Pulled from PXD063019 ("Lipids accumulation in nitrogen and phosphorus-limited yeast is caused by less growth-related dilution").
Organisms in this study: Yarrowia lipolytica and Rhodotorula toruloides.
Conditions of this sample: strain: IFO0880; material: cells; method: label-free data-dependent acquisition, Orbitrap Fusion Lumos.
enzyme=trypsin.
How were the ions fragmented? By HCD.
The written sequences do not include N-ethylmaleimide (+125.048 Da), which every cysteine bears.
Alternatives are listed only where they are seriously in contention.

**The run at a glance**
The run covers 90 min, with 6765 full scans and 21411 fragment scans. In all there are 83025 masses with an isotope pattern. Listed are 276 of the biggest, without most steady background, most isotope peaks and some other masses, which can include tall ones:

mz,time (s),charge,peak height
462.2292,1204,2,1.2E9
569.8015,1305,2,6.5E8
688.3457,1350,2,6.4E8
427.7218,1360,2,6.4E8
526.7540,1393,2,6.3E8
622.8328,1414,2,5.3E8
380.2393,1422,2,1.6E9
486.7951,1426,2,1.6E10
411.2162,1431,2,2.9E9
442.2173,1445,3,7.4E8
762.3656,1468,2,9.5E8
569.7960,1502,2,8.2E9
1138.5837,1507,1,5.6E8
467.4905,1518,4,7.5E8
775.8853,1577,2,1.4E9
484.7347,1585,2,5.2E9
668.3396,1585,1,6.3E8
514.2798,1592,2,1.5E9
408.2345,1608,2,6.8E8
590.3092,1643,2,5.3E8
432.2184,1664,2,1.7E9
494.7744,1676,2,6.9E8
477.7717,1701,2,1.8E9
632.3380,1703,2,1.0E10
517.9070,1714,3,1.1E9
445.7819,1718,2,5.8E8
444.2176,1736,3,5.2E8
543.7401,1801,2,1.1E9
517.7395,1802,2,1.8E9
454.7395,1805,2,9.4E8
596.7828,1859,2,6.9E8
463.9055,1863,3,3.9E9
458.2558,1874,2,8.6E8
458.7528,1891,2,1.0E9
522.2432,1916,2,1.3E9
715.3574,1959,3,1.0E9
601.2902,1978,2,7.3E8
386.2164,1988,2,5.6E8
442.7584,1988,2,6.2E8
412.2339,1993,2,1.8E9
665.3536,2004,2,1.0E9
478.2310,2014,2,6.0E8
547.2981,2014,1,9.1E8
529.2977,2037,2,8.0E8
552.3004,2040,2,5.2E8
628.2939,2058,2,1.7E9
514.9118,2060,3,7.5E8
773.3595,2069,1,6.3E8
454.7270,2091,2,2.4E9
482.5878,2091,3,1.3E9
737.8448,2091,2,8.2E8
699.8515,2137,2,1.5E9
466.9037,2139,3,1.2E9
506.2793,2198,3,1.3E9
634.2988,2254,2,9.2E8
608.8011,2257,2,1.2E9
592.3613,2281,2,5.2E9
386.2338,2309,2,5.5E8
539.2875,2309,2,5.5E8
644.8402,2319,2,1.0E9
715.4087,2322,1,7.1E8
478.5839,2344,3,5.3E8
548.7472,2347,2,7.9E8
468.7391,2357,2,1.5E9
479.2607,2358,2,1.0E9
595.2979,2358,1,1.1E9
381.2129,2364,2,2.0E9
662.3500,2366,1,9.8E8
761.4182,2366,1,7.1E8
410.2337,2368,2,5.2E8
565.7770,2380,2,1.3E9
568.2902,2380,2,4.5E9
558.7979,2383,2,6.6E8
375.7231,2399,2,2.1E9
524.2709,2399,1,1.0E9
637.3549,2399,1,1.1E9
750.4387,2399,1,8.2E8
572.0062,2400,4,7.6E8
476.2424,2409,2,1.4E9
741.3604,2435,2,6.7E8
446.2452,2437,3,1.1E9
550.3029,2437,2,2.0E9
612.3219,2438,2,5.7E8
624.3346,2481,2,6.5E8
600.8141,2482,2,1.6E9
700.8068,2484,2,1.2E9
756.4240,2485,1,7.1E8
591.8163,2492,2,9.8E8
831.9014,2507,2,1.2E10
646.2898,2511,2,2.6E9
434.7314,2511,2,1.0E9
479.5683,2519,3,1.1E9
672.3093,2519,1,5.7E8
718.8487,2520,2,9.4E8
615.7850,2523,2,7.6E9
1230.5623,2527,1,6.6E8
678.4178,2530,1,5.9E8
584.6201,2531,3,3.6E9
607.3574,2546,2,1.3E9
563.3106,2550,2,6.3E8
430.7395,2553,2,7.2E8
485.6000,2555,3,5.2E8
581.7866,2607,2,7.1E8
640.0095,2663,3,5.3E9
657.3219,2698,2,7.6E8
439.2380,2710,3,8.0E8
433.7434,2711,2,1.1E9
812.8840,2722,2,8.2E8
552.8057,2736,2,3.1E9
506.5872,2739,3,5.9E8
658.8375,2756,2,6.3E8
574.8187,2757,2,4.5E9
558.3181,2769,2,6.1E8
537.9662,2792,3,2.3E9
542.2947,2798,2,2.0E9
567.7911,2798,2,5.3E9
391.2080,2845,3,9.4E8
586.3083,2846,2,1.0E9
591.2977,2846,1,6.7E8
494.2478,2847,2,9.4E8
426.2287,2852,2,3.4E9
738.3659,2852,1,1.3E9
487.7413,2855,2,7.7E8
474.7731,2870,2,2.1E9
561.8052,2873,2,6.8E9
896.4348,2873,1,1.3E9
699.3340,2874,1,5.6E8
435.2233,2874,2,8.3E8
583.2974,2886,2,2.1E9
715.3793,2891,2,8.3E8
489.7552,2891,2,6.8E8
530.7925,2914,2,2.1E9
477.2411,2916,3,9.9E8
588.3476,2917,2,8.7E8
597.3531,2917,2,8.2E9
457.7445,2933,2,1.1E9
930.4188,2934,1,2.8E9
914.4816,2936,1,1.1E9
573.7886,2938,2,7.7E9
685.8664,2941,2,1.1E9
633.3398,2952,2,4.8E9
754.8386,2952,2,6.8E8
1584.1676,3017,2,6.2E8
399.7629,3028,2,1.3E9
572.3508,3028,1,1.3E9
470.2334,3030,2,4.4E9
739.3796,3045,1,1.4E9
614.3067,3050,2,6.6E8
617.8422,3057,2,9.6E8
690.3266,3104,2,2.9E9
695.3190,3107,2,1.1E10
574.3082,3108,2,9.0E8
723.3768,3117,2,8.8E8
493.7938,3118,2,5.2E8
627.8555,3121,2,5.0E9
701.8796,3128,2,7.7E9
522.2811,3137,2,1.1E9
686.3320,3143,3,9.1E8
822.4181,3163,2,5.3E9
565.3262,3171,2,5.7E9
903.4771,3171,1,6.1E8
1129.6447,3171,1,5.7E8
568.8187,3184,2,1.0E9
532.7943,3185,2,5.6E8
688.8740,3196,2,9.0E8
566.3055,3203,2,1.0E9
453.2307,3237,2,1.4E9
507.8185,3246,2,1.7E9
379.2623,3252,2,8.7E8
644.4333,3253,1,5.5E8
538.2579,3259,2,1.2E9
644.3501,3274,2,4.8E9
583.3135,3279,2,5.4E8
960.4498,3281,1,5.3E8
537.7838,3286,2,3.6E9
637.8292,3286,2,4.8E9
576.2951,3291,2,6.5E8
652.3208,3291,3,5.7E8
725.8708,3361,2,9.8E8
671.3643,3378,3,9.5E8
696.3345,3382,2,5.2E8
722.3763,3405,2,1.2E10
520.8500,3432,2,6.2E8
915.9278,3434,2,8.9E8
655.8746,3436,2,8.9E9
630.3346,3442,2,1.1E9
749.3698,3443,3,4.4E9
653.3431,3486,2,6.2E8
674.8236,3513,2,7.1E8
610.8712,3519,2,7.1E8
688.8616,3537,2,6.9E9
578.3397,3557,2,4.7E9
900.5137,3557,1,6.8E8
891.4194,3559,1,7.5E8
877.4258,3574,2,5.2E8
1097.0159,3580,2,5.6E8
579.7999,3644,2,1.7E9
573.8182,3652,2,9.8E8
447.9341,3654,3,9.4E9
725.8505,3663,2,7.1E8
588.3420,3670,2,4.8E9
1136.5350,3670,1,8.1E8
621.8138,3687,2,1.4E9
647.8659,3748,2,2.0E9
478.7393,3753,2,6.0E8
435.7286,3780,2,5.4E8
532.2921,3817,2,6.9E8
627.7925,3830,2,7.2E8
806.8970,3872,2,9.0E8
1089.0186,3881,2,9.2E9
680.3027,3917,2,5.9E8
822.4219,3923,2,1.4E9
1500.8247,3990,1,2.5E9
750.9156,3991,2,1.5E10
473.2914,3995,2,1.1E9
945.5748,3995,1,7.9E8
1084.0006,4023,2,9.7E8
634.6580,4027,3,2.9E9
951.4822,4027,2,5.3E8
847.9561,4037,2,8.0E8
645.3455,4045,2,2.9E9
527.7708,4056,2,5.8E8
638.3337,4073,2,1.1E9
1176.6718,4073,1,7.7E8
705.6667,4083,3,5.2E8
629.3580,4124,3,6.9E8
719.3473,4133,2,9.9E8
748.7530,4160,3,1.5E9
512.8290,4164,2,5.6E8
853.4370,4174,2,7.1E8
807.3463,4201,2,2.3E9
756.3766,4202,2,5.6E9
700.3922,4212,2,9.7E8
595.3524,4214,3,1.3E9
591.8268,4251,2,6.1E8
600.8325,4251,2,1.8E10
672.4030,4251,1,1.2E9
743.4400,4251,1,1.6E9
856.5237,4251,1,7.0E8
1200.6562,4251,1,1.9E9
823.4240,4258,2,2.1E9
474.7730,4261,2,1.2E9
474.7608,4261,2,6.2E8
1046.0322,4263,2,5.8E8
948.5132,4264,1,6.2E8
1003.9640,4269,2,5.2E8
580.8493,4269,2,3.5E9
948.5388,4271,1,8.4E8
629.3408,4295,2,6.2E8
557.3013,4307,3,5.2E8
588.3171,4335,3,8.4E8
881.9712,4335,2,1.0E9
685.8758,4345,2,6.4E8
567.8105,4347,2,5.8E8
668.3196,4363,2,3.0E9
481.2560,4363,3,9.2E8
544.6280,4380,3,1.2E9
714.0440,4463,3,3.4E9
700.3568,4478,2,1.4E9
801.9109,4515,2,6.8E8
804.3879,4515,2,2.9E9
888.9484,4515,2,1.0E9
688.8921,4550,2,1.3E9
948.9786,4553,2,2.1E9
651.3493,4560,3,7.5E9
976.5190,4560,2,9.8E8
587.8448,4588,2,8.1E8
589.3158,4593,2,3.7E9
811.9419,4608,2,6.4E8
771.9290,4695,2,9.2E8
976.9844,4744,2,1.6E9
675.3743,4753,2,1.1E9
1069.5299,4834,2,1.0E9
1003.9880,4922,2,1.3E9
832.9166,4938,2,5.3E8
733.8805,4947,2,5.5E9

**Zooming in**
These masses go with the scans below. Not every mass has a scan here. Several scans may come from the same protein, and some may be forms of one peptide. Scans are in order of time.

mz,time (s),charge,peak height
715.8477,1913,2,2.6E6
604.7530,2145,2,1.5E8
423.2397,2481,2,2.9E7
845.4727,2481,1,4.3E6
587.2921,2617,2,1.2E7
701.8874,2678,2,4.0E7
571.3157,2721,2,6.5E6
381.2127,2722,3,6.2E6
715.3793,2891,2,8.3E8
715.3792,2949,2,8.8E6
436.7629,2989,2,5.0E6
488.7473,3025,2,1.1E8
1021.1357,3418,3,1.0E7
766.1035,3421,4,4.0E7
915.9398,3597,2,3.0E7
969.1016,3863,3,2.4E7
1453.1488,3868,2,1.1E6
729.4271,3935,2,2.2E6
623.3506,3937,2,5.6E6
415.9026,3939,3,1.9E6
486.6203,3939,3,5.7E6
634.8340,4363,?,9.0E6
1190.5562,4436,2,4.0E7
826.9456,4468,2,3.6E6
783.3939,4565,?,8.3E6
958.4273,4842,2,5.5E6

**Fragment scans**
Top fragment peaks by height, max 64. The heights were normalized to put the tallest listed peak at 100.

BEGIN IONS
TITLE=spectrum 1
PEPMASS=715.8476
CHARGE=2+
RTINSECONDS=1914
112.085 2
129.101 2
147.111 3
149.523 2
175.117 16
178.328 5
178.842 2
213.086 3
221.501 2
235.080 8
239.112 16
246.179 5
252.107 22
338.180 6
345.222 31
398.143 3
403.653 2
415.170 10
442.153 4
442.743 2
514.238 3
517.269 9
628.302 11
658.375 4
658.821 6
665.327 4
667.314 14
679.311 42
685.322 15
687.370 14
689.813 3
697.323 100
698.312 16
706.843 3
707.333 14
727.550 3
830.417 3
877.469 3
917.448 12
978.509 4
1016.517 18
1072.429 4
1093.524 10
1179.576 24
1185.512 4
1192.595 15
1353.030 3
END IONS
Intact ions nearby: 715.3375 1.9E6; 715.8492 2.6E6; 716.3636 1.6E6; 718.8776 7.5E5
Explained peaks:
  129.101 y1-H2O
  147.111 y1
  235.080 b2-NH3
  246.179 y2
  252.107 b2
  398.143 b3-NH3
  415.170 b3
  514.238 b4
  658.375 y6
  658.821 y12++
  706.843 precursor-H2O++
  707.333 precursor-NH3++
  830.417 y8
  917.448 y9
  1016.517 y10
  1072.429 b10
  1179.576 y11
  1185.512 b11
Sequences that fit:
* NHYVSGDSPDIVK - 99%
From: Replication protein A subunit (FGENESH: predicted gene_7.290, A0A0K3CE99)

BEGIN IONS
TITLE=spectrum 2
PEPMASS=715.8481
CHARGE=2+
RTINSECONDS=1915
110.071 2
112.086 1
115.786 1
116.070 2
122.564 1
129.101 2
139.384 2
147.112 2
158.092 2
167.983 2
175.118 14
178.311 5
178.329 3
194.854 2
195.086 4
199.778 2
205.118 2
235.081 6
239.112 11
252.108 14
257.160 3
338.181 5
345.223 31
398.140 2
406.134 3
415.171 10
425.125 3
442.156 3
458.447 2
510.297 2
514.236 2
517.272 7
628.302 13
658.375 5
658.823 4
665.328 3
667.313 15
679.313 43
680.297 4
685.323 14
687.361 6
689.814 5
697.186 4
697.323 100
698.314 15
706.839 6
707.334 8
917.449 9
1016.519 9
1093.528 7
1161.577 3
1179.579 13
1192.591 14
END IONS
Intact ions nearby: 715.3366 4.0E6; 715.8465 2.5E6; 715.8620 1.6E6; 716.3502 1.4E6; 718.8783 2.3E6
The same precursor as scan 1 and at about the same time. The peaks in common include scan 1's b3, b4, y1, y6, y9, y10, y11 and y12++.
Explained peaks:
  110.071 imm H
  129.101 y1-H2O
  147.112 y1
  235.081 b2-NH3
  252.108 b2
  398.140 b3-NH3
  415.171 b3
  514.236 b4
  658.375 y6
  658.823 y12++
  706.839 precursor-H2O++
  707.334 precursor-NH3++
  917.449 y9
  1016.519 y10
  1161.577 y11-H2O
  1179.579 y11
Sequences that fit:
* NHYVSGDSPDIVK - 99%
From: Replication protein A subunit (FGENESH: predicted gene_7.290, A0A0K3CE99)

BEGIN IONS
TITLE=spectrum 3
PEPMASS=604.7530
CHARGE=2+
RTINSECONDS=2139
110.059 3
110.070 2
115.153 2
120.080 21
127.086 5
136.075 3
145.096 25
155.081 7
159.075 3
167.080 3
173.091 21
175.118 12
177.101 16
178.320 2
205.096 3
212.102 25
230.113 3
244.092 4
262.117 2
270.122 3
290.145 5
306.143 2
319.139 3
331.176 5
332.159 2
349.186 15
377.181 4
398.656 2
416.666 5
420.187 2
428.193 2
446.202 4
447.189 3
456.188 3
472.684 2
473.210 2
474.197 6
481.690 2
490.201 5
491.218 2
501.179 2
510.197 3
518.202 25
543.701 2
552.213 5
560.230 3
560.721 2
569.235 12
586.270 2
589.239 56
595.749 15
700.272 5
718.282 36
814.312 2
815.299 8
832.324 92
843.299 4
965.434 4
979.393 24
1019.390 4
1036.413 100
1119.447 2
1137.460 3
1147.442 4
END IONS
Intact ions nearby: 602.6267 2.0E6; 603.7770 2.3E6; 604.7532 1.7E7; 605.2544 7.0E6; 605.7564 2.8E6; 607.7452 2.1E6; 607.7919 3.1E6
Explained peaks:
  120.080 imm F
  145.096 a2
  155.081 b2-H2O
  159.075 int. TG
  173.091 b2
  175.118 y1
  177.101 int. GF-CO
  205.096 int. GF
  212.102 b3-H2O
  230.113 b3
  244.092 int. NE
  262.117 int. FN
  290.145 y2
  306.143 int. TGF
  319.139 int. GFN
  349.186 a4
  377.181 b4
  416.666 y6++
  420.187 int. TGFN
  473.210 b5-H2O
  474.197 b5-NH3
  481.690 y7-NH3++
  490.201 y7++
  501.179 y3-NH3
  510.197 y8-NH3++
  518.202 y3
  560.230 y9-H2O++
  560.721 y9-NH3++
  569.235 y9++
  589.239 y4
  595.749 precursor-H2O++
  700.272 y5-H2O
  718.282 y5
  814.312 y6-H2O
  815.299 y6-NH3
  832.324 y6
  979.393 y7
  1019.390 y8-NH3
  1036.413 y8
  1119.447 y9-H2O
  1137.460 y9
Sequences that fit:
* ATGFNEACDR - 99%
From: Replication protein A subunit (FGENESH: predicted gene_7.290, A0A0K3CE99)

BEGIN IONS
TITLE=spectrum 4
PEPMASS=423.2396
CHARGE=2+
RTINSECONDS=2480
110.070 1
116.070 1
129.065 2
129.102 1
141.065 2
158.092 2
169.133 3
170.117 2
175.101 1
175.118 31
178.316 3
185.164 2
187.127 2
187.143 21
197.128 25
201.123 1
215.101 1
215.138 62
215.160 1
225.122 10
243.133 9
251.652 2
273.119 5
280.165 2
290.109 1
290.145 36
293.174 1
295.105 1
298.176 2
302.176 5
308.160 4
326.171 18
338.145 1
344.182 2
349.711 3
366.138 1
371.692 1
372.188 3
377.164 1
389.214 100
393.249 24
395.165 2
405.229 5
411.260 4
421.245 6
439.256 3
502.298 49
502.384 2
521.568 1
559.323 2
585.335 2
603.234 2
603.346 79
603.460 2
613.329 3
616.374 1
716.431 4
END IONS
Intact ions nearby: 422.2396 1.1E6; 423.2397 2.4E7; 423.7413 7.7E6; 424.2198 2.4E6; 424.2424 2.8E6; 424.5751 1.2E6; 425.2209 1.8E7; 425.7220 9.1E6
Explained peaks:
  158.092 y1-NH3
  175.118 y1
  215.101 int. VD
  215.138 a2
  225.122 b2-H2O
  243.133 b2
  251.652 y4++
  273.119 y2-NH3
  290.145 y2
  293.174 y5-H2O++
  302.176 y5++
  326.171 b3-H2O
  344.182 b3
  349.711 y6-H2O++
  372.188 y3-NH3
  389.214 y3
  439.256 b4-H2O
  502.298 y4
  585.335 y5-H2O
  603.346 y5
  716.431 y6
Sequences that fit:
* ELTLVDR - 90%
From: Replication protein A subunit (FGENESH: predicted gene_7.290, A0A0K3CE99)

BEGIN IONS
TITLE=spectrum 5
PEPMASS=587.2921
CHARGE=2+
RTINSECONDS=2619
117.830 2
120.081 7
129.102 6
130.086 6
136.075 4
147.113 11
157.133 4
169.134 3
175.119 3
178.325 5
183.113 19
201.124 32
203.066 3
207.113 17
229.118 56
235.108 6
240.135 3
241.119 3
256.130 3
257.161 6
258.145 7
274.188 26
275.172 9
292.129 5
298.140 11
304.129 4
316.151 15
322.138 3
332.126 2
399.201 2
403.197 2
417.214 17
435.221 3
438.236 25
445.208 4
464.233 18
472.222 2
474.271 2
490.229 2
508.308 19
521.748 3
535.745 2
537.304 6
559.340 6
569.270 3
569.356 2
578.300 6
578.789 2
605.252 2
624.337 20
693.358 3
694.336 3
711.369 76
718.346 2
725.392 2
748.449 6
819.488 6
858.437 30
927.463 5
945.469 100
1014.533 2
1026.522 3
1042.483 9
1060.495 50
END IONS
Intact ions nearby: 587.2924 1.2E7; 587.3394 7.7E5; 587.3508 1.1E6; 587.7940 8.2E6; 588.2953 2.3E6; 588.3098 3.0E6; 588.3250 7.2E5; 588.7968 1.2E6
Explained peaks:
  120.081 imm F
  129.102 y1-H2O
  130.086 y1-NH3
  136.075 imm Y
  147.113 y1
  201.124 a2
  203.066 int. DS
  207.113 int. SF-CO
  229.118 b2
  235.108 int. SF
  257.161 y2-H2O
  258.145 y2-NH3
  275.172 y2
  292.129 int. YQ
  298.140 b3-H2O
  304.129 int. SFS-H2O
  316.151 b3
  322.138 int. SFS
  438.236 y3
  445.208 b4-H2O
  464.233 y8-H2O++
  521.748 y9-H2O++
  537.304 y4
  624.337 y5
  693.358 y6-H2O
  694.336 y6-NH3
  711.369 y6
  718.346 b7-H2O
  858.437 y7
  927.463 y8-H2O
  945.469 y8
  1042.483 y9-H2O
  1060.495 y9
Sequences that fit:
* LDSFSSVYQK - 99%
From: 40S ribosomal protein S7 (AAT19DRAFT_12481, A0A061AM90)

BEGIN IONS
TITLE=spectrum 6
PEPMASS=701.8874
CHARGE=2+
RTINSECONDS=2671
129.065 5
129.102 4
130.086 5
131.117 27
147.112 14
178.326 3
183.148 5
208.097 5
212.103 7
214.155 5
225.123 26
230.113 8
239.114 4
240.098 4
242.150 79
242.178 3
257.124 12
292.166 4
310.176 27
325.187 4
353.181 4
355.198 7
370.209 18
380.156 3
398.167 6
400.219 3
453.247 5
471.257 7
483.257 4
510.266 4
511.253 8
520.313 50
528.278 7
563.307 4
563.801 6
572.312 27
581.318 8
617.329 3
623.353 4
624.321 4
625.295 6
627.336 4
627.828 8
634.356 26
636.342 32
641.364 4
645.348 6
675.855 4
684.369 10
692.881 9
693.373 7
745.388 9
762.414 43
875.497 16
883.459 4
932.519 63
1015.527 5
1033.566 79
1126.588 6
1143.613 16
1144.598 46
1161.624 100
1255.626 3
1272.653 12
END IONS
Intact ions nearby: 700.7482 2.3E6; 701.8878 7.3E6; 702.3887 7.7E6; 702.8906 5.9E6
Explained peaks:
  129.102 y1-H2O
  130.086 y1-NH3
  147.112 y1
  212.103 int. NP
  214.155 a2
  225.123 b2-NH3
  230.113 int. QT
  242.150 b2
  257.124 int. QQ
  292.166 y2-H2O
  310.176 y2
  325.187 int. NPI
  353.181 b3-NH3
  370.209 b3
  400.219 int. QTGI
  453.247 b4-H2O
  471.257 b4
  510.266 b5-H2O
  511.253 b5-NH3
  520.313 y4
  528.278 b5
  572.312 y10-H2O++
  581.318 y10++
  617.329 y5-NH3
  623.353 b6-H2O
  634.356 y5
  636.342 y11-H2O++
  641.364 b6
  645.348 y11++
  692.881 precursor-H2O++
  693.373 precursor-NH3++
  745.388 y6-NH3
  762.414 y6
  875.497 y7
  883.459 b8
  932.519 y8
  1033.566 y9
  1143.613 y10-H2O
  1144.598 y10-NH3
  1161.624 y10
  1272.653 y11-NH3
Sequences that fit:
* IQQTGIQNPIYK - 99%
From: Uncharacterized protein (AAT19DRAFT_9327, A0A2T0A1U9)

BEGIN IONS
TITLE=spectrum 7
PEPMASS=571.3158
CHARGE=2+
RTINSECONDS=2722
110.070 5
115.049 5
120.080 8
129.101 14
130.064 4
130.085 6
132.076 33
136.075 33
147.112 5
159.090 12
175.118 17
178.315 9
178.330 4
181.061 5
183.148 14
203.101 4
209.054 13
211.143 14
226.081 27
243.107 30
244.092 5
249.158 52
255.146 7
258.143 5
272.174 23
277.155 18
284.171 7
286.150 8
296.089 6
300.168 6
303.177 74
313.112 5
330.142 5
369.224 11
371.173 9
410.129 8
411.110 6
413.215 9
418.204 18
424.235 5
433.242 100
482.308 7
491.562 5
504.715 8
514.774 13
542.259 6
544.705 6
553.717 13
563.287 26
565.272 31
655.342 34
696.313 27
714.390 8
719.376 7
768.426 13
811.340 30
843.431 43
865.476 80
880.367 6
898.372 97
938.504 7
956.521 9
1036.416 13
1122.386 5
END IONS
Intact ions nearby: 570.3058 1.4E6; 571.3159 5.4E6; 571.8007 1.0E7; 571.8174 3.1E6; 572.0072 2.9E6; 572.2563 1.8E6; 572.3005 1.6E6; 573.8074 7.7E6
Explained peaks:
  110.070 imm H
  129.101 y1-H2O
  130.085 y1-NH3
  136.075 imm Y
  147.112 y1
  249.158 a2
  277.155 b2
  284.171 y2
  413.215 y3
  424.235 y7-H2O++
  433.242 y7++
  514.774 y8++
  542.259 y4
  655.342 y5
  719.376 int. PILEEH
  768.426 y6
  865.476 y7
Sequences that fit:
* LYPILEEHK - 99%
From: Replication protein A subunit (FGENESH: predicted gene_7.290, A0A0K3CE99)

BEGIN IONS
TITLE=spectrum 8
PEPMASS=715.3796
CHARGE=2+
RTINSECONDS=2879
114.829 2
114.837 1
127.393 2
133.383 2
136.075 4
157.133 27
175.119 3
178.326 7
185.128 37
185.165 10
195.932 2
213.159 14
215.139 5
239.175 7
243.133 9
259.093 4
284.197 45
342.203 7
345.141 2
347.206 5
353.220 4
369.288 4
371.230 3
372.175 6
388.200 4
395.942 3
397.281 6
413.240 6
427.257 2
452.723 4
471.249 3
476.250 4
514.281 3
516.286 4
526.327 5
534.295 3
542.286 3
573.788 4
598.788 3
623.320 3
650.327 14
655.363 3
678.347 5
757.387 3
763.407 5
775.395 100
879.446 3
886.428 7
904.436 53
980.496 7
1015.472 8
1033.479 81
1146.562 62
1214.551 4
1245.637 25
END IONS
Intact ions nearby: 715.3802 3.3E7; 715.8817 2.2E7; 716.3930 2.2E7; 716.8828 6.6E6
Explained peaks:
  157.133 a2
  175.119 y1
  185.128 b2
  185.165 int. IV-CO
  213.159 int. IV
  215.139 int. LE-CO
  243.133 int. LE
  259.093 int. EE
  284.197 b3
  342.203 int. VLE
  347.206 y3
  369.288 a4
  372.175 int. LEE
  388.200 y7++
  397.281 b4
  452.723 y8++
  471.249 int. VLEE
  476.250 y4
  526.327 b5
  573.788 y10++
  623.320 y11++
  655.363 b6
  678.347 y6
  757.387 y7-H2O
  775.395 y7
  886.428 y8-H2O
  904.436 y8
  1015.472 y9-H2O
  1033.479 y9
  1146.562 y10
  1245.637 y11
Sequences that fit:
* AIVLEEPTTEATR - 99%
From: Molybdopterin biosynthesis protein MoeA (Rt10032_c06g2693, A0A511KFG9)

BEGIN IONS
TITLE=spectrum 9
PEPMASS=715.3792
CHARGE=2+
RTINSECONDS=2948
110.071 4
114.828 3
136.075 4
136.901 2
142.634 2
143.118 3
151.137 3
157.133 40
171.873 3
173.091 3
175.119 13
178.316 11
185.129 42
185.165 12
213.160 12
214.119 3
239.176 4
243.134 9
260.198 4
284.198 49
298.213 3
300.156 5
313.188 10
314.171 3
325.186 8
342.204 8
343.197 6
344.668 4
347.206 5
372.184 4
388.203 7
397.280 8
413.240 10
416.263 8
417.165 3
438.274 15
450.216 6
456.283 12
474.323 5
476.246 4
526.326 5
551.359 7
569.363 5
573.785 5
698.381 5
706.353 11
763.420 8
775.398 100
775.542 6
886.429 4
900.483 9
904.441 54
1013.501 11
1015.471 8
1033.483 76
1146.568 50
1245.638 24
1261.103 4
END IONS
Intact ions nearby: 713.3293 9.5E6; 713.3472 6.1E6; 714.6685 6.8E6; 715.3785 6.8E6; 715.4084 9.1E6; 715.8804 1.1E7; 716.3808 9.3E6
Same precursor as scan 8. Recurring here: that scan's y4, y7, y7++, y8, y9, y10, y10++ and y11.
Explained peaks:
  157.133 a2
  173.091 int. AT
  175.119 y1
  185.129 b2
  185.165 int. IV-CO
  213.160 int. IV
  243.134 int. LE
  284.198 b3
  300.156 int. PTT
  342.204 int. VLE
  347.206 y3
  388.203 y7++
  397.280 b4
  476.246 y4
  526.326 b5
  573.785 y10++
  775.398 y7
  886.429 y8-H2O
  904.441 y8
  1015.471 y9-H2O
  1033.483 y9
  1146.568 y10
  1245.638 y11
Sequences that fit:
* AIVLEEPTTEATR - 99%
From: Molybdopterin biosynthesis protein MoeA (Rt10032_c06g2693, A0A511KFG9)

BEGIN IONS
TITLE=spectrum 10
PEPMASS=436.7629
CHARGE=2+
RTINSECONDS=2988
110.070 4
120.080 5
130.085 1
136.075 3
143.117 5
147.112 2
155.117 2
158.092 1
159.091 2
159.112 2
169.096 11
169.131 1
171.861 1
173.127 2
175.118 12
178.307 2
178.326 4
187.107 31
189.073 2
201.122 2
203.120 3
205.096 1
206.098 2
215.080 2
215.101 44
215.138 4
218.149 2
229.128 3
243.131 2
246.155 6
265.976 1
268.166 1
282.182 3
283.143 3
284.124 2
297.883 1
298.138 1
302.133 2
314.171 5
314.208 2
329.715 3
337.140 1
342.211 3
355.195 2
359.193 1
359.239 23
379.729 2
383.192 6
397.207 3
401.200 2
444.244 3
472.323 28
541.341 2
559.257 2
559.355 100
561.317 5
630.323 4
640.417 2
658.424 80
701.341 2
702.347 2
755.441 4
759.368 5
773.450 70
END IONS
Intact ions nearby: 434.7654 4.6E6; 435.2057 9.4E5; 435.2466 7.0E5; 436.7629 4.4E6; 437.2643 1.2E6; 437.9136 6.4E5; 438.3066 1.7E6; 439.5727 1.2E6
Explained peaks:
  158.092 y1-NH3
  173.127 int. SI-CO
  175.118 y1
  187.107 a2
  201.122 int. SI
  215.101 b2
  229.128 y2-NH3
  246.155 y2
  284.124 int. DVS-H2O
  302.133 int. DVS
  314.171 b3
  314.208 int. SII
  329.715 y6++
  342.211 y3-NH3
  359.239 y3
  383.192 b4-H2O
  401.200 b4
  472.323 y4
  541.341 y5-H2O
  559.355 y5
  640.417 y6-H2O
  658.424 y6
  755.441 y7-H2O
  773.450 y7
Sequences that fit:
* VDVSIIAR - 99%
From: BY PROTMAP: gi|472587738|gb|EMS25234.1| ATP-dependent metalloendopeptidase [Rhodosporidium toruloides NP11] gi|647398798|emb|CDR43032.1| RHTO0S07e06942g1_1 [Rhodosporidium toruloides] (FGENESH: predicted gene_7.218, A0A0K3CH93)

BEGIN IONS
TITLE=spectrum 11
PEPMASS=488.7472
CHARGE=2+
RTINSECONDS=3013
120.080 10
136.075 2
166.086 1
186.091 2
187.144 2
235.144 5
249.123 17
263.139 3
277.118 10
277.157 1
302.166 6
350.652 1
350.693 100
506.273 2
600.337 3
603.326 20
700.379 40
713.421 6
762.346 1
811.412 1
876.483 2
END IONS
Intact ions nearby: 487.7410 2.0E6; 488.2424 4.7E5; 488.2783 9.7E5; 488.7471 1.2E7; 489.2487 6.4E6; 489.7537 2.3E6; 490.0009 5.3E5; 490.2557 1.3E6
Explained peaks:
  120.080 imm F
  166.086 y1
  249.123 a2
  263.139 y2
  277.118 b2
  302.166 y5++
  350.693 y6++
  506.273 y4
  603.326 y5
  700.379 y6
  811.412 b7
Sequences that fit:
* FEPPSRPF - 99%
From: Molybdopterin biosynthesis protein MoeA (Rt10032_c06g2693, A0A511KFG9)

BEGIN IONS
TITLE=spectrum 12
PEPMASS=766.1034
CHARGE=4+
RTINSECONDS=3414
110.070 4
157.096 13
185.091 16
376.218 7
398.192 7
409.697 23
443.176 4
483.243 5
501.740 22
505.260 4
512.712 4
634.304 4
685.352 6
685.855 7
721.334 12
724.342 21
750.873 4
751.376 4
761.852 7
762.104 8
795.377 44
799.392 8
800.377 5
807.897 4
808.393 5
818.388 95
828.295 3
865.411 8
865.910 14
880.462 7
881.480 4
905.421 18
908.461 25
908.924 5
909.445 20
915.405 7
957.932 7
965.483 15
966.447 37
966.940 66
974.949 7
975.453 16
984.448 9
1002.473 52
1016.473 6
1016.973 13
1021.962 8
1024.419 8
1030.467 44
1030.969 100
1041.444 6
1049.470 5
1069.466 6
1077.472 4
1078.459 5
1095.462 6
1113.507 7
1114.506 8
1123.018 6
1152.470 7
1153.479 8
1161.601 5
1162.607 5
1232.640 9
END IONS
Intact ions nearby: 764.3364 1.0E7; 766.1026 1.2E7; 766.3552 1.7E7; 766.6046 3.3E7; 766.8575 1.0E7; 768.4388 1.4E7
Explained peaks:
  110.070 imm H
  157.096 int. PS-CO
  185.091 int. PS
  376.218 y3
  398.192 b7++
  409.697 y7++
  443.176 int. PSEE
  483.243 b9++
  501.740 y9++
  505.260 y4
  634.304 y5
  685.352 b13++
  685.855 b13++ iso1
  721.334 y6
  724.342 b6
  750.873 b14++
  751.376 b14++ iso1
  761.852 precursor-NH3++++
  762.104 precursor-NH3++++ iso1
  795.377 b7
  800.377 y7-H2O
  807.897 b15++
  808.393 b15++ iso1
  818.388 y7
  865.411 b16++
  865.910 b16++ iso1
  880.462 a8
  905.421 y8
  908.461 b8
  908.924 b17++
  957.932 b18-NH3++
  965.483 b9
  1002.473 y9
  1021.962 b19-NH3++
  1030.467 b19++
  1030.969 b19++ iso1
  1077.472 y20++
  1113.507 y10-NH3
  1114.506 y10-NH3 iso1
  1161.601 b11
  1162.607 b11 iso1
  1232.640 b12
Sequences that fit:
* RFGFSEAIGPVAHMNDSDQPSPSEETQK - 99%
From: BY PROTMAP: gi|472587738|gb|EMS25234.1| ATP-dependent metalloendopeptidase [Rhodosporidium toruloides NP11] gi|647398798|emb|CDR43032.1| RHTO0S07e06942g1_1 [Rhodosporidium toruloides] (FGENESH: predicted gene_7.218, A0A0K3CH93)

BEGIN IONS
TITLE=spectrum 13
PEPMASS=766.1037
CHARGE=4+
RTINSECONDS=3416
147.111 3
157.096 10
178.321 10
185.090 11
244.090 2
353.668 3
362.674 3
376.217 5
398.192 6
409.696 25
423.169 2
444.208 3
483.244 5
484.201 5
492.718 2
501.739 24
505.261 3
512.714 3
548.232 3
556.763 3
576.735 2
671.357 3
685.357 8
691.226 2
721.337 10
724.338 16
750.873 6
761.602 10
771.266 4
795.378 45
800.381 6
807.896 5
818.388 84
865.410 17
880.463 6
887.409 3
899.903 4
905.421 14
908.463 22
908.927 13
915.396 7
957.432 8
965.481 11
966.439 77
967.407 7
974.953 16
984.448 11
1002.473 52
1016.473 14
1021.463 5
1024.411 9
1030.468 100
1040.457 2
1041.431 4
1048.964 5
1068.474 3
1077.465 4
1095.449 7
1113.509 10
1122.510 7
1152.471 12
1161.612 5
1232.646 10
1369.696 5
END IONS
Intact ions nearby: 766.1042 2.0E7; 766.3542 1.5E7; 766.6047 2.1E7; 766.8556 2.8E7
Same precursor as scan 12 and at about the same time. The peaks in common include scan 12's y4, y6, y7, y7++, y8, y9, y9++ and y20++.
Explained peaks:
  147.111 y1
  157.096 int. PS-CO
  185.090 int. PS
  353.668 b6-H2O++
  362.674 b6++
  376.217 y3
  398.192 b7++
  409.696 y7++
  444.208 y8-H2O++
  483.244 b9++
  501.739 y9++
  505.261 y4
  556.763 y10-H2O++
  685.357 b13++
  721.337 y6
  724.338 b6
  750.873 b14++
  761.602 precursor-H2O++++
  795.378 b7
  800.381 y7-H2O
  807.896 b15++
  818.388 y7
  865.410 b16++
  880.463 a8
  887.409 y8-H2O
  905.421 y8
  908.463 b8
  908.927 b17++
  957.432 b18-H2O++
  965.481 b9
  966.439 b18++
  1002.473 y9
  1021.463 b19-H2O++
  1030.468 b19++
  1040.457 y19-NH3++
  1048.964 y19++
  1068.474 y20-H2O++
  1077.465 y20++
  1113.509 y10-NH3
  1122.510 b21++
  1161.612 b11
  1232.646 b12
  1369.696 b13
Sequences that fit:
* RFGFSEAIGPVAHMNDSDQPSPSEETQK - 99%
From: BY PROTMAP: gi|472587738|gb|EMS25234.1| ATP-dependent metalloendopeptidase [Rhodosporidium toruloides NP11] gi|647398798|emb|CDR43032.1| RHTO0S07e06942g1_1 [Rhodosporidium toruloides] (FGENESH: predicted gene_7.218, A0A0K3CH93)

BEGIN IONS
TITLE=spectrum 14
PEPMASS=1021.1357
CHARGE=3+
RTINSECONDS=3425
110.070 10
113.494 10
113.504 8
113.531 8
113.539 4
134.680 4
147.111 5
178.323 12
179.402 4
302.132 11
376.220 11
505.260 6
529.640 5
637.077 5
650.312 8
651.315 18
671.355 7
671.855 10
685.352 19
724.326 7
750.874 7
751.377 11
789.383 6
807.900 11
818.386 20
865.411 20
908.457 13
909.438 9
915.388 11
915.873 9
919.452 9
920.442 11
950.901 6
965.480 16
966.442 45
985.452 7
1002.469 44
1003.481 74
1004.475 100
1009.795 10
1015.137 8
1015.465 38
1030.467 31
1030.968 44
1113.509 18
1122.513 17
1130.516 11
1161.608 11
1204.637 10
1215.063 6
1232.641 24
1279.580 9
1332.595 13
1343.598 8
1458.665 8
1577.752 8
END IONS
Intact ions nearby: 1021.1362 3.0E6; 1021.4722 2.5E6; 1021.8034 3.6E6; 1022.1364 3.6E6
The same neutral mass as scan 13, in a different charge state and at about the same time. Shared peaks include scan 13's b18++, b19++, b21++, y1, y3, y4, y7 and y9.
Explained peaks:
  110.070 imm H
  147.111 y1
  376.220 y3
  505.260 y4
  650.312 int. PVAHMN
  685.352 b13++
  724.326 y13++
  750.874 b14++
  751.377 b14++ iso1
  807.900 b15++
  818.386 y7
  865.411 b16++
  908.457 b8
  915.388 y16++
  950.901 y17++
  965.480 b9
  966.442 b18++
  985.452 y9-NH3
  1002.469 y9
  1015.137 precursor-H2O+++
  1015.465 precursor-NH3+++
  1030.467 b19++
  1030.968 b19++ iso1
  1113.509 y10-NH3
  1122.513 b21++
  1130.516 y10
  1161.608 b11
  1232.641 b12
  1332.595 y12
  1343.598 b25++
Sequences that fit:
* RFGFSEAIGPVAHMNDSDQPSPSEETQK - 99%
From: BY PROTMAP: gi|472587738|gb|EMS25234.1| ATP-dependent metalloendopeptidase [Rhodosporidium toruloides NP11] gi|647398798|emb|CDR43032.1| RHTO0S07e06942g1_1 [Rhodosporidium toruloides] (FGENESH: predicted gene_7.218, A0A0K3CH93)

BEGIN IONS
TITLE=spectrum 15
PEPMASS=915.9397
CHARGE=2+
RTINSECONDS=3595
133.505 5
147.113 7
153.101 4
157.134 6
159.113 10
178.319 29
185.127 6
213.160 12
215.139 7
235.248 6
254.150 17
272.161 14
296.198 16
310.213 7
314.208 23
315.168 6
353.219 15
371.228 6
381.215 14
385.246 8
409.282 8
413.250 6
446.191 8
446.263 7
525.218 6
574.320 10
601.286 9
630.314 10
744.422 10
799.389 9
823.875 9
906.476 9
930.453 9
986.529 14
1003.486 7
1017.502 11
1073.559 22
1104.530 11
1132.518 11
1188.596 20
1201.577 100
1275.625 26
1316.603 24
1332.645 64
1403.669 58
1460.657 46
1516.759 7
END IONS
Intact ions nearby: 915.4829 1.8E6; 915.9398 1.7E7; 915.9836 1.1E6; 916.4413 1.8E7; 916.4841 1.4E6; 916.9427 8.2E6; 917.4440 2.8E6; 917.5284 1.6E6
Explained peaks:
  147.113 y1
  157.134 a2
  185.127 b2
  254.150 b3-H2O
  272.161 b3
  315.168 int. ASVG
  353.219 b4-H2O
  371.228 b4
  381.215 y3
  446.191 int. PSSSS
  601.286 y11++
  630.314 b7
  823.875 y16++
  930.453 y8
  1017.502 y9
  1104.530 y10
  1201.577 y11
  1316.603 y12
  1460.657 y14
Sequences that fit:
* LASVGSDPSSSSEFVSFK - 99%
From: RPA43 OB domain-containing protein (AAT19DRAFT_11725, A0A2S9ZWE4)
Probable second peptide in the scan: VLTIAGSDSGGGAGIQADLK, charge 2, m/z 915.48; its peaks: b2 213.160, b3 314.208, y4 446.263, y5 574.320, y7 744.422, y11 986.529, y12 1073.559, y13 1188.596, y14 1275.625, y15 1332.645, y17 1516.759

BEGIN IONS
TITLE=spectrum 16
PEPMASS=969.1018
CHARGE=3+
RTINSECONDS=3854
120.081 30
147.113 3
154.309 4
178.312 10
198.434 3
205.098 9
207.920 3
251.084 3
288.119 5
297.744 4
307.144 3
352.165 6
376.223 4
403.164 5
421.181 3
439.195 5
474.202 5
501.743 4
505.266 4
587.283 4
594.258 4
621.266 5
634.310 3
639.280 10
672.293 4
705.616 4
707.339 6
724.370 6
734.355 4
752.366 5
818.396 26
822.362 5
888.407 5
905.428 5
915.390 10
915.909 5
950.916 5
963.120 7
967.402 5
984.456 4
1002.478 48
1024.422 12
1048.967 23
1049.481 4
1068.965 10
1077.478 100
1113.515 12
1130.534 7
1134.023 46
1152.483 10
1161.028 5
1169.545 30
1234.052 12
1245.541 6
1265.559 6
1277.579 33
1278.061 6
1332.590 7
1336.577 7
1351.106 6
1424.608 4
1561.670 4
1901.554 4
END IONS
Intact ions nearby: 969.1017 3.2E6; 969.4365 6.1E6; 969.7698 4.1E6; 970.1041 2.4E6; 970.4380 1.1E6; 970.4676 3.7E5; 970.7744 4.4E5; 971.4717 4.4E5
Relative to scan 12, this peptide measures about 156.10 Da lighter. The peaks in common include that scan's y3, y4, y5, y7, y8, y9, y9++ and y20++. Shifted by that mass: scan 12's b7 to 639.280 (b6 here), b8 to 752.366 (b7 here).
Explained peaks:
  120.081 imm F
  147.113 y1
  205.098 b2
  288.119 int. SEA
  352.165 b3
  376.223 y3
  421.181 b4-H2O
  439.195 b4
  501.743 y9++
  505.266 y4
  621.266 b6-H2O
  634.310 y5
  639.280 b6
  724.370 a7
  734.355 b7-H2O
  752.366 b7
  818.396 y7
  822.362 b16-NH3++
  888.407 y8-NH3
  905.428 y8
  915.390 y16++
  950.916 y17++
  984.456 y9-H2O
  1002.478 y9
  1048.967 y19++
  1068.965 y20-NH3++
  1077.478 y20++
  1113.515 y10-NH3
  1130.534 y10
  1134.023 y21++
  1161.028 y22-NH3++
  1169.545 y22++
  1234.052 y23++
  1245.541 y11
  1265.559 b24++
  1277.579 y24++
  1332.590 y12
  1351.106 y25++
  1561.670 y14
Sequences that fit:
* FGFSEAIGPVAHMNDSDQPSPSEETQK - 99%
From: BY PROTMAP: gi|472587738|gb|EMS25234.1| ATP-dependent metalloendopeptidase [Rhodosporidium toruloides NP11] gi|647398798|emb|CDR43032.1| RHTO0S07e06942g1_1 [Rhodosporidium toruloides] (FGENESH: predicted gene_7.218, A0A0K3CH93)

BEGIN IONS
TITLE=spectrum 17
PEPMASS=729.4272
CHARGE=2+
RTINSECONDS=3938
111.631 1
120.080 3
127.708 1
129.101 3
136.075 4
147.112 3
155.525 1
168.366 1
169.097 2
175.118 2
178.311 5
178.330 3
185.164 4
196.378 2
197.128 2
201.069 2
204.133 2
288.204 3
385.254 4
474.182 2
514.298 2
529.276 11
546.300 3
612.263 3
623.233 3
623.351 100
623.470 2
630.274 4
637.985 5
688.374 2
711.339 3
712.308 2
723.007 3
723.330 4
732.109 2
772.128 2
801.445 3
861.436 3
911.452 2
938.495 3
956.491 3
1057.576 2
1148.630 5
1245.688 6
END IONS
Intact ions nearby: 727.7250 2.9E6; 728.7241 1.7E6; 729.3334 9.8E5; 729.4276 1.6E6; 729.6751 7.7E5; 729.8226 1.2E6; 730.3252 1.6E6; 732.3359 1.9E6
Explained peaks:
  175.118 y1
  185.164 a2
  385.254 y3
  623.351 y11++
  801.445 y7
  938.495 y8
  1148.630 y10
  1245.688 y11
Sequences that fit:
* VLPPLHLSTDLPR - 98%
From: Uncharacterized protein (AAT19DRAFT_9327, A0A2T0A1U9)

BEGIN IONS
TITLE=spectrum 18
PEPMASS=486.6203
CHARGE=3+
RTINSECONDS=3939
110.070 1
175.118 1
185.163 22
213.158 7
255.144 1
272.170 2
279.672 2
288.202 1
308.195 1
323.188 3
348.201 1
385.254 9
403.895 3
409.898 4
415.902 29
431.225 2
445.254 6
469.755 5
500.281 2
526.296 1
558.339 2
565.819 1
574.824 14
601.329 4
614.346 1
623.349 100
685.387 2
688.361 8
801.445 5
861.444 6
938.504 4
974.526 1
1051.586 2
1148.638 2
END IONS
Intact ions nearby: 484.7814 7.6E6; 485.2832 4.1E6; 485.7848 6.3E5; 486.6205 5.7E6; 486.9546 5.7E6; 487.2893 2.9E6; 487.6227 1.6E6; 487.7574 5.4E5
The same neutral mass as scan 17, at another charge and at about the same time. The peaks in common include that scan's y1, y3, y7, y8, y10 and y11++.
Explained peaks:
  110.070 imm H
  175.118 y1
  185.163 a2
  213.158 b2
  255.144 y2-NH3
  272.170 y2
  308.195 int. LPP
  348.201 int. PLH
  385.254 y3
  415.902 y11+++
  445.254 int. PPLH
  469.755 y8++
  500.281 y4
  526.296 y9++
  558.339 int. PPLHL
  565.819 y10-H2O++
  574.824 y10++
  601.329 y5
  614.346 y11-H2O++
  623.349 y11++
  688.361 y6
  801.445 y7
  938.504 y8
  1051.586 y9
  1148.638 y10
Sequences that fit:
* VLPPLHLSTDLPR - 99%
From: Uncharacterized protein (AAT19DRAFT_9327, A0A2T0A1U9)

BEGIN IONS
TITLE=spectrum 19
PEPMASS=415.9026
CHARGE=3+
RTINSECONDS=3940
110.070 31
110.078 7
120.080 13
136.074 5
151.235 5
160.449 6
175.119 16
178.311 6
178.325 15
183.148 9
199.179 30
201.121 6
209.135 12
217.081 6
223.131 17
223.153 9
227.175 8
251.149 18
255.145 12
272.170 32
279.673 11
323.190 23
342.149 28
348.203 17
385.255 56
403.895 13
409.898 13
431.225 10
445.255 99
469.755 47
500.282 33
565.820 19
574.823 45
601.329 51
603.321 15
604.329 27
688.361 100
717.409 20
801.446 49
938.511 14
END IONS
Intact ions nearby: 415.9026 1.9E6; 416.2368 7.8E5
Relative to scan 18, the neutral mass is about 212.15 Da lighter. The two peak together, so the shorter may have broken off the longer in the ion source. The peaks in common include that scan's y3, y4, y5, y6, y7, y8, y8++ and y10++.
Explained peaks:
  110.070 imm H
  175.119 y1
  201.121 int. LS
  217.081 int. TD
  223.131 b4++
  223.153 int. LH-CO
  251.149 int. LH
  255.145 y2-NH3
  272.170 y2
  279.673 b5++
  323.190 b6++
  348.203 int. PLH
  385.255 y3
  409.898 precursor-H2O+++
  431.225 b8++
  445.255 b4
  469.755 y8++
  500.282 y4
  565.820 y10-H2O++
  574.823 y10++
  601.329 y5
  688.361 y6
  801.446 y7
  938.511 y8
Sequences that fit:
* PPLHLSTDLPR - 99%
From: Uncharacterized protein (AAT19DRAFT_9327, A0A2T0A1U9)

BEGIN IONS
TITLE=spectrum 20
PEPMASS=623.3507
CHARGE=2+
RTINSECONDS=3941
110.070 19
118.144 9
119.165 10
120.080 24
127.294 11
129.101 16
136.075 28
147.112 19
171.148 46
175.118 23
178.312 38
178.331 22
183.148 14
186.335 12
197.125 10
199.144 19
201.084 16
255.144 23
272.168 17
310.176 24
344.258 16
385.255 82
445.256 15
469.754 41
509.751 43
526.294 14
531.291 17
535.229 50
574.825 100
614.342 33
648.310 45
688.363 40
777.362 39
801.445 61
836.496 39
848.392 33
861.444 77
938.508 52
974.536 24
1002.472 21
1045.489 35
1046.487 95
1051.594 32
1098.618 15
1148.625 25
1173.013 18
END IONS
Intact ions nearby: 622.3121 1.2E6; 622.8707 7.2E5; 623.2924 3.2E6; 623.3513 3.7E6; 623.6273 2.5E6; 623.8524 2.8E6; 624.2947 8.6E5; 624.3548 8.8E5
The same neutral mass as scan 19, at another charge and at about the same time. Shared peaks include scan 19's y1, y2, y3, y6, y7, y8, y8++ and y10++.
Explained peaks:
  110.070 imm H
  175.118 y1
  255.144 y2-NH3
  272.168 y2
  385.255 y3
  445.256 b4
  469.754 y8++
  526.294 y9++
  574.825 y10++
  614.342 precursor-H2O++
  688.363 y6
  801.445 y7
  861.444 b8
  938.508 y8
  974.536 b9
  1051.594 y9
  1148.625 y10
Sequences that fit:
* PPLHLSTDLPR - 99%
From: Uncharacterized protein (AAT19DRAFT_9327, A0A2T0A1U9)

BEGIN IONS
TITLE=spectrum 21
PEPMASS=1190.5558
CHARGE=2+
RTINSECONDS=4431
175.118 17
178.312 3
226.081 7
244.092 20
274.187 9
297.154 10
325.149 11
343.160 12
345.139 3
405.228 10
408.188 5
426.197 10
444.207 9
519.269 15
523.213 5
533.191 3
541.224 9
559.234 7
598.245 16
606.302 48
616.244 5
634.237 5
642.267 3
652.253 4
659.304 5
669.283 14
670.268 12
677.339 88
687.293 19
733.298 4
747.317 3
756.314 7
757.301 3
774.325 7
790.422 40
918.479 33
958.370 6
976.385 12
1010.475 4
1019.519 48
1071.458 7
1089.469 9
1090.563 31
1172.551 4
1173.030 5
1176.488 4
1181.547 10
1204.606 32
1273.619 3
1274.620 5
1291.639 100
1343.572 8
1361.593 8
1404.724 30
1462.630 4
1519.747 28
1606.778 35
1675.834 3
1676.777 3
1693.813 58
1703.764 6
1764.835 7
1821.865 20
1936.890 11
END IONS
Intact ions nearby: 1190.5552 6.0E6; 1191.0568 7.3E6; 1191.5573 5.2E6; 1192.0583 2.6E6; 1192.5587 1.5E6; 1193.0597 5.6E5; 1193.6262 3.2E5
Explained peaks:
  175.118 y1
  226.081 b2-H2O
  244.092 b2
  274.187 y2
  325.149 b3-H2O
  343.160 b3
  345.139 int. TDGA
  405.228 y3
  426.197 b4-H2O
  444.207 b4
  519.269 y4
  541.224 b5-H2O
  559.234 b5
  598.245 b6-H2O
  606.302 y5
  669.283 b7-H2O
  670.268 b7-NH3
  677.339 y6
  687.293 b7
  756.314 b8-H2O
  757.301 b8-NH3
  774.325 b8
  790.422 y7
  918.479 y8
  958.370 b10-H2O
  976.385 b10
  1010.475 y20-H2O++
  1019.519 y9
  1071.458 b11-H2O
  1089.469 b11
  1090.563 y10
  1176.488 b12
  1181.547 precursor-H2O++
  1204.606 y11
  1273.619 y12-H2O
  1274.620 y12-NH3
  1291.639 y12
  1343.572 b14-H2O
  1404.724 y13
  1462.630 b15
  1519.747 y14
  1606.778 y15
  1676.777 y16-NH3
  1693.813 y16
  1703.764 b17
  1764.835 y17
  1821.865 y18
  1936.890 y19
Sequences that fit:
* ENVTDGASSDISNATQIASNMVR - 99%
From: BY PROTMAP: gi|472587738|gb|EMS25234.1| ATP-dependent metalloendopeptidase [Rhodosporidium toruloides NP11] gi|647398798|emb|CDR43032.1| RHTO0S07e06942g1_1 [Rhodosporidium toruloides] (FGENESH: predicted gene_7.218, A0A0K3CH93)

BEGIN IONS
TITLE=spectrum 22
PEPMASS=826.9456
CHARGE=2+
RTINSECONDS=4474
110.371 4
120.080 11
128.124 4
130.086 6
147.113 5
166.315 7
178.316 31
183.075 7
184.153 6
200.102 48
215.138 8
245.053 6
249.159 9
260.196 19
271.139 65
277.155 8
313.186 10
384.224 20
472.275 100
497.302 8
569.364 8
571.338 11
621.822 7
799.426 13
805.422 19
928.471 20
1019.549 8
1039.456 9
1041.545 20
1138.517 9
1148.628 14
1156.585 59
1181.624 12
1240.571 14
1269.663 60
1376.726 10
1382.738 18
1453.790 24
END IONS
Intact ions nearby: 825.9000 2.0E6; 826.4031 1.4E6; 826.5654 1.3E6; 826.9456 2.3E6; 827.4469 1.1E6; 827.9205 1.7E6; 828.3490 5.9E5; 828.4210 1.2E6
Explained peaks:
  130.086 y1-NH3
  147.113 y1
  183.075 b2-NH3
  200.102 b2
  260.196 y2
  271.139 b3
  313.186 int. QAL
  384.224 b4
  472.275 y4
  497.302 b5
  571.338 y5
  799.426 y7
  928.471 y8
  1041.545 y9
  1156.585 y10
  1181.624 b11
  1269.663 y11
  1382.738 y12
  1453.790 y13
Sequences that fit:
* AQALLDLENNVPDLK - 99%
From: 40S ribosomal protein S7 (AAT19DRAFT_12481, A0A061AM90)

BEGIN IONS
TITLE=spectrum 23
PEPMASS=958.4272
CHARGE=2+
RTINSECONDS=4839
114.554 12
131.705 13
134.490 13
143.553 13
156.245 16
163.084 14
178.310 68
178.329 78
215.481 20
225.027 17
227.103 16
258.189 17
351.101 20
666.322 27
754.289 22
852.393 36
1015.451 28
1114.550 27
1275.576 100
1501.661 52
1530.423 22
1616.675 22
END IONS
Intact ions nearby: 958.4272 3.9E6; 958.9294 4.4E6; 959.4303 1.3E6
Explained peaks:
  666.322 y5
  852.393 y6
  1015.451 y7
  1275.576 y9
  1501.661 y11
  1616.675 y12
Sequences that fit:
* EGIDPEPYYWFTDQR - 90%
From: Molybdopterin biosynthesis protein MoeA (Rt10032_c06g2693, A0A511KFG9)

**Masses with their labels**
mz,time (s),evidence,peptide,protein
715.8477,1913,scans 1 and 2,NHYVSGDSPDIVK,Replication protein A subunit (A0A0K3CE99)
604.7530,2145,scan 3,ATGFNEACDR,Replication protein A subunit (A0A0K3CE99)
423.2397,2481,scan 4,ELTLVDR,Replication protein A subunit (A0A0K3CE99)
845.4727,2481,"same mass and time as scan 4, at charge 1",ELTLVDR,Replication protein A subunit (A0A0K3CE99)
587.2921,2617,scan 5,LDSFSSVYQK,40S ribosomal protein S7 (A0A061AM90)
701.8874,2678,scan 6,IQQTGIQNPIYK,Uncharacterized protein (A0A2T0A1U9)
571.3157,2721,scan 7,LYPILEEHK,Replication protein A subunit (A0A0K3CE99)
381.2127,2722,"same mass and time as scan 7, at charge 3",LYPILEEHK,Replication protein A subunit (A0A0K3CE99)
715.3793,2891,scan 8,AIVLEEPTTEATR,Molybdopterin biosynthesis protein MoeA (A0A511KFG9)
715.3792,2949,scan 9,AIVLEEPTTEATR,Molybdopterin biosynthesis protein MoeA (A0A511KFG9)
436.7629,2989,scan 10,VDVSIIAR,BY PROTMAP: gi|472587738|gb|EMS25234.1| ATP-dependent metalloendopeptidase [Rhodosporidium toruloides NP11] gi|647398798|emb|CDR43032.1| RHTO0S07e06942g1_1 [Rhodosporidium toruloides] (A0A0K3CH93)
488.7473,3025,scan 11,FEPPSRPF,Molybdopterin biosynthesis protein MoeA (A0A511KFG9)
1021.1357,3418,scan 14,RFGFSEAIGPVAHMNDSDQPSPSEETQK,BY PROTMAP: gi|472587738|gb|EMS25234.1| ATP-dependent metalloendopeptidase [Rhodosporidium toruloides NP11] gi|647398798|emb|CDR43032.1| RHTO0S07e06942g1_1 [Rhodosporidium toruloides] (A0A0K3CH93)
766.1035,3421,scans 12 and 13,RFGFSEAIGPVAHMNDSDQPSPSEETQK,BY PROTMAP: gi|472587738|gb|EMS25234.1| ATP-dependent metalloendopeptidase [Rhodosporidium toruloides NP11] gi|647398798|emb|CDR43032.1| RHTO0S07e06942g1_1 [Rhodosporidium toruloides] (A0A0K3CH93)
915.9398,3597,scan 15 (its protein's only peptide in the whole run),LASVGSDPSSSSEFVSFK,RPA43 OB domain-containing protein (A0A2S9ZWE4) (rests on one peptide)
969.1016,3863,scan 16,FGFSEAIGPVAHMNDSDQPSPSEETQK,BY PROTMAP: gi|472587738|gb|EMS25234.1| ATP-dependent metalloendopeptidase [Rhodosporidium toruloides NP11] gi|647398798|emb|CDR43032.1| RHTO0S07e06942g1_1 [Rhodosporidium toruloides] (A0A0K3CH93)
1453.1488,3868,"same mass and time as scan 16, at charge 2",FGFSEAIGPVAHMNDSDQPSPSEETQK,BY PROTMAP: gi|472587738|gb|EMS25234.1| ATP-dependent metalloendopeptidase [Rhodosporidium toruloides NP11] gi|647398798|emb|CDR43032.1| RHTO0S07e06942g1_1 [Rhodosporidium toruloides] (A0A0K3CH93)
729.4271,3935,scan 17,VLPPLHLSTDLPR,Uncharacterized protein (A0A2T0A1U9)
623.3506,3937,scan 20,PPLHLSTDLPR,Uncharacterized protein (A0A2T0A1U9)
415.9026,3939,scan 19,PPLHLSTDLPR,Uncharacterized protein (A0A2T0A1U9)
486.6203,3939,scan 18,VLPPLHLSTDLPR,Uncharacterized protein (A0A2T0A1U9)
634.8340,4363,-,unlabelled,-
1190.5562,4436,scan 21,ENVTDGASSDISNATQIASNMVR,BY PROTMAP: gi|472587738|gb|EMS25234.1| ATP-dependent metalloendopeptidase [Rhodosporidium toruloides NP11] gi|647398798|emb|CDR43032.1| RHTO0S07e06942g1_1 [Rhodosporidium toruloides] (A0A0K3CH93)
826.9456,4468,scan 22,AQALLDLENNVPDLK,40S ribosomal protein S7 (A0A061AM90)
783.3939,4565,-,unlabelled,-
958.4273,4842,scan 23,EGIDPEPYYWFTDQR,Molybdopterin biosynthesis protein MoeA (A0A511KFG9)

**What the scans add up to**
- Scans 1, 2, 3, 4 and 7: 4 peptides of Replication protein A subunit (FGENESH: predicted gene_7.290, A0A0K3CE99). These scans cover residues 64-76, 236-254 and 348-354 of its 620 residues.
- Scans 5 and 22: 2 peptides of 40S ribosomal protein S7 (AAT19DRAFT_12481, A0A061AM90). These scans cover residues 26-40 and 171-180 of its 192 residues.
- Scans 6, 17, 18, 19 and 20: 3 peptides of Uncharacterized protein (AAT19DRAFT_9327, A0A2T0A1U9). These scans cover residues 97-108 and 266-278 of its 500 residues.
- Scans 8, 9, 11 and 23: 3 peptides of Molybdopterin biosynthesis protein MoeA (Rt10032_c06g2693, A0A511KFG9). These scans cover residues 132-144, 416-423 and 531-545 of its 1280 residues.
- Scans 10, 12, 13, 14, 16 and 21: 4 peptides of BY PROTMAP: gi|472587738|gb|EMS25234.1| ATP-dependent metalloendopeptidase [Rhodosporidium toruloides NP11] gi|647398798|emb|CDR43032.1| RHTO0S07e06942g1_1 [Rhodosporidium toruloides] (FGENESH: predicted gene_7.218, A0A0K3CH93). These scans cover residues 548-555 and 687-737 of its 798 residues.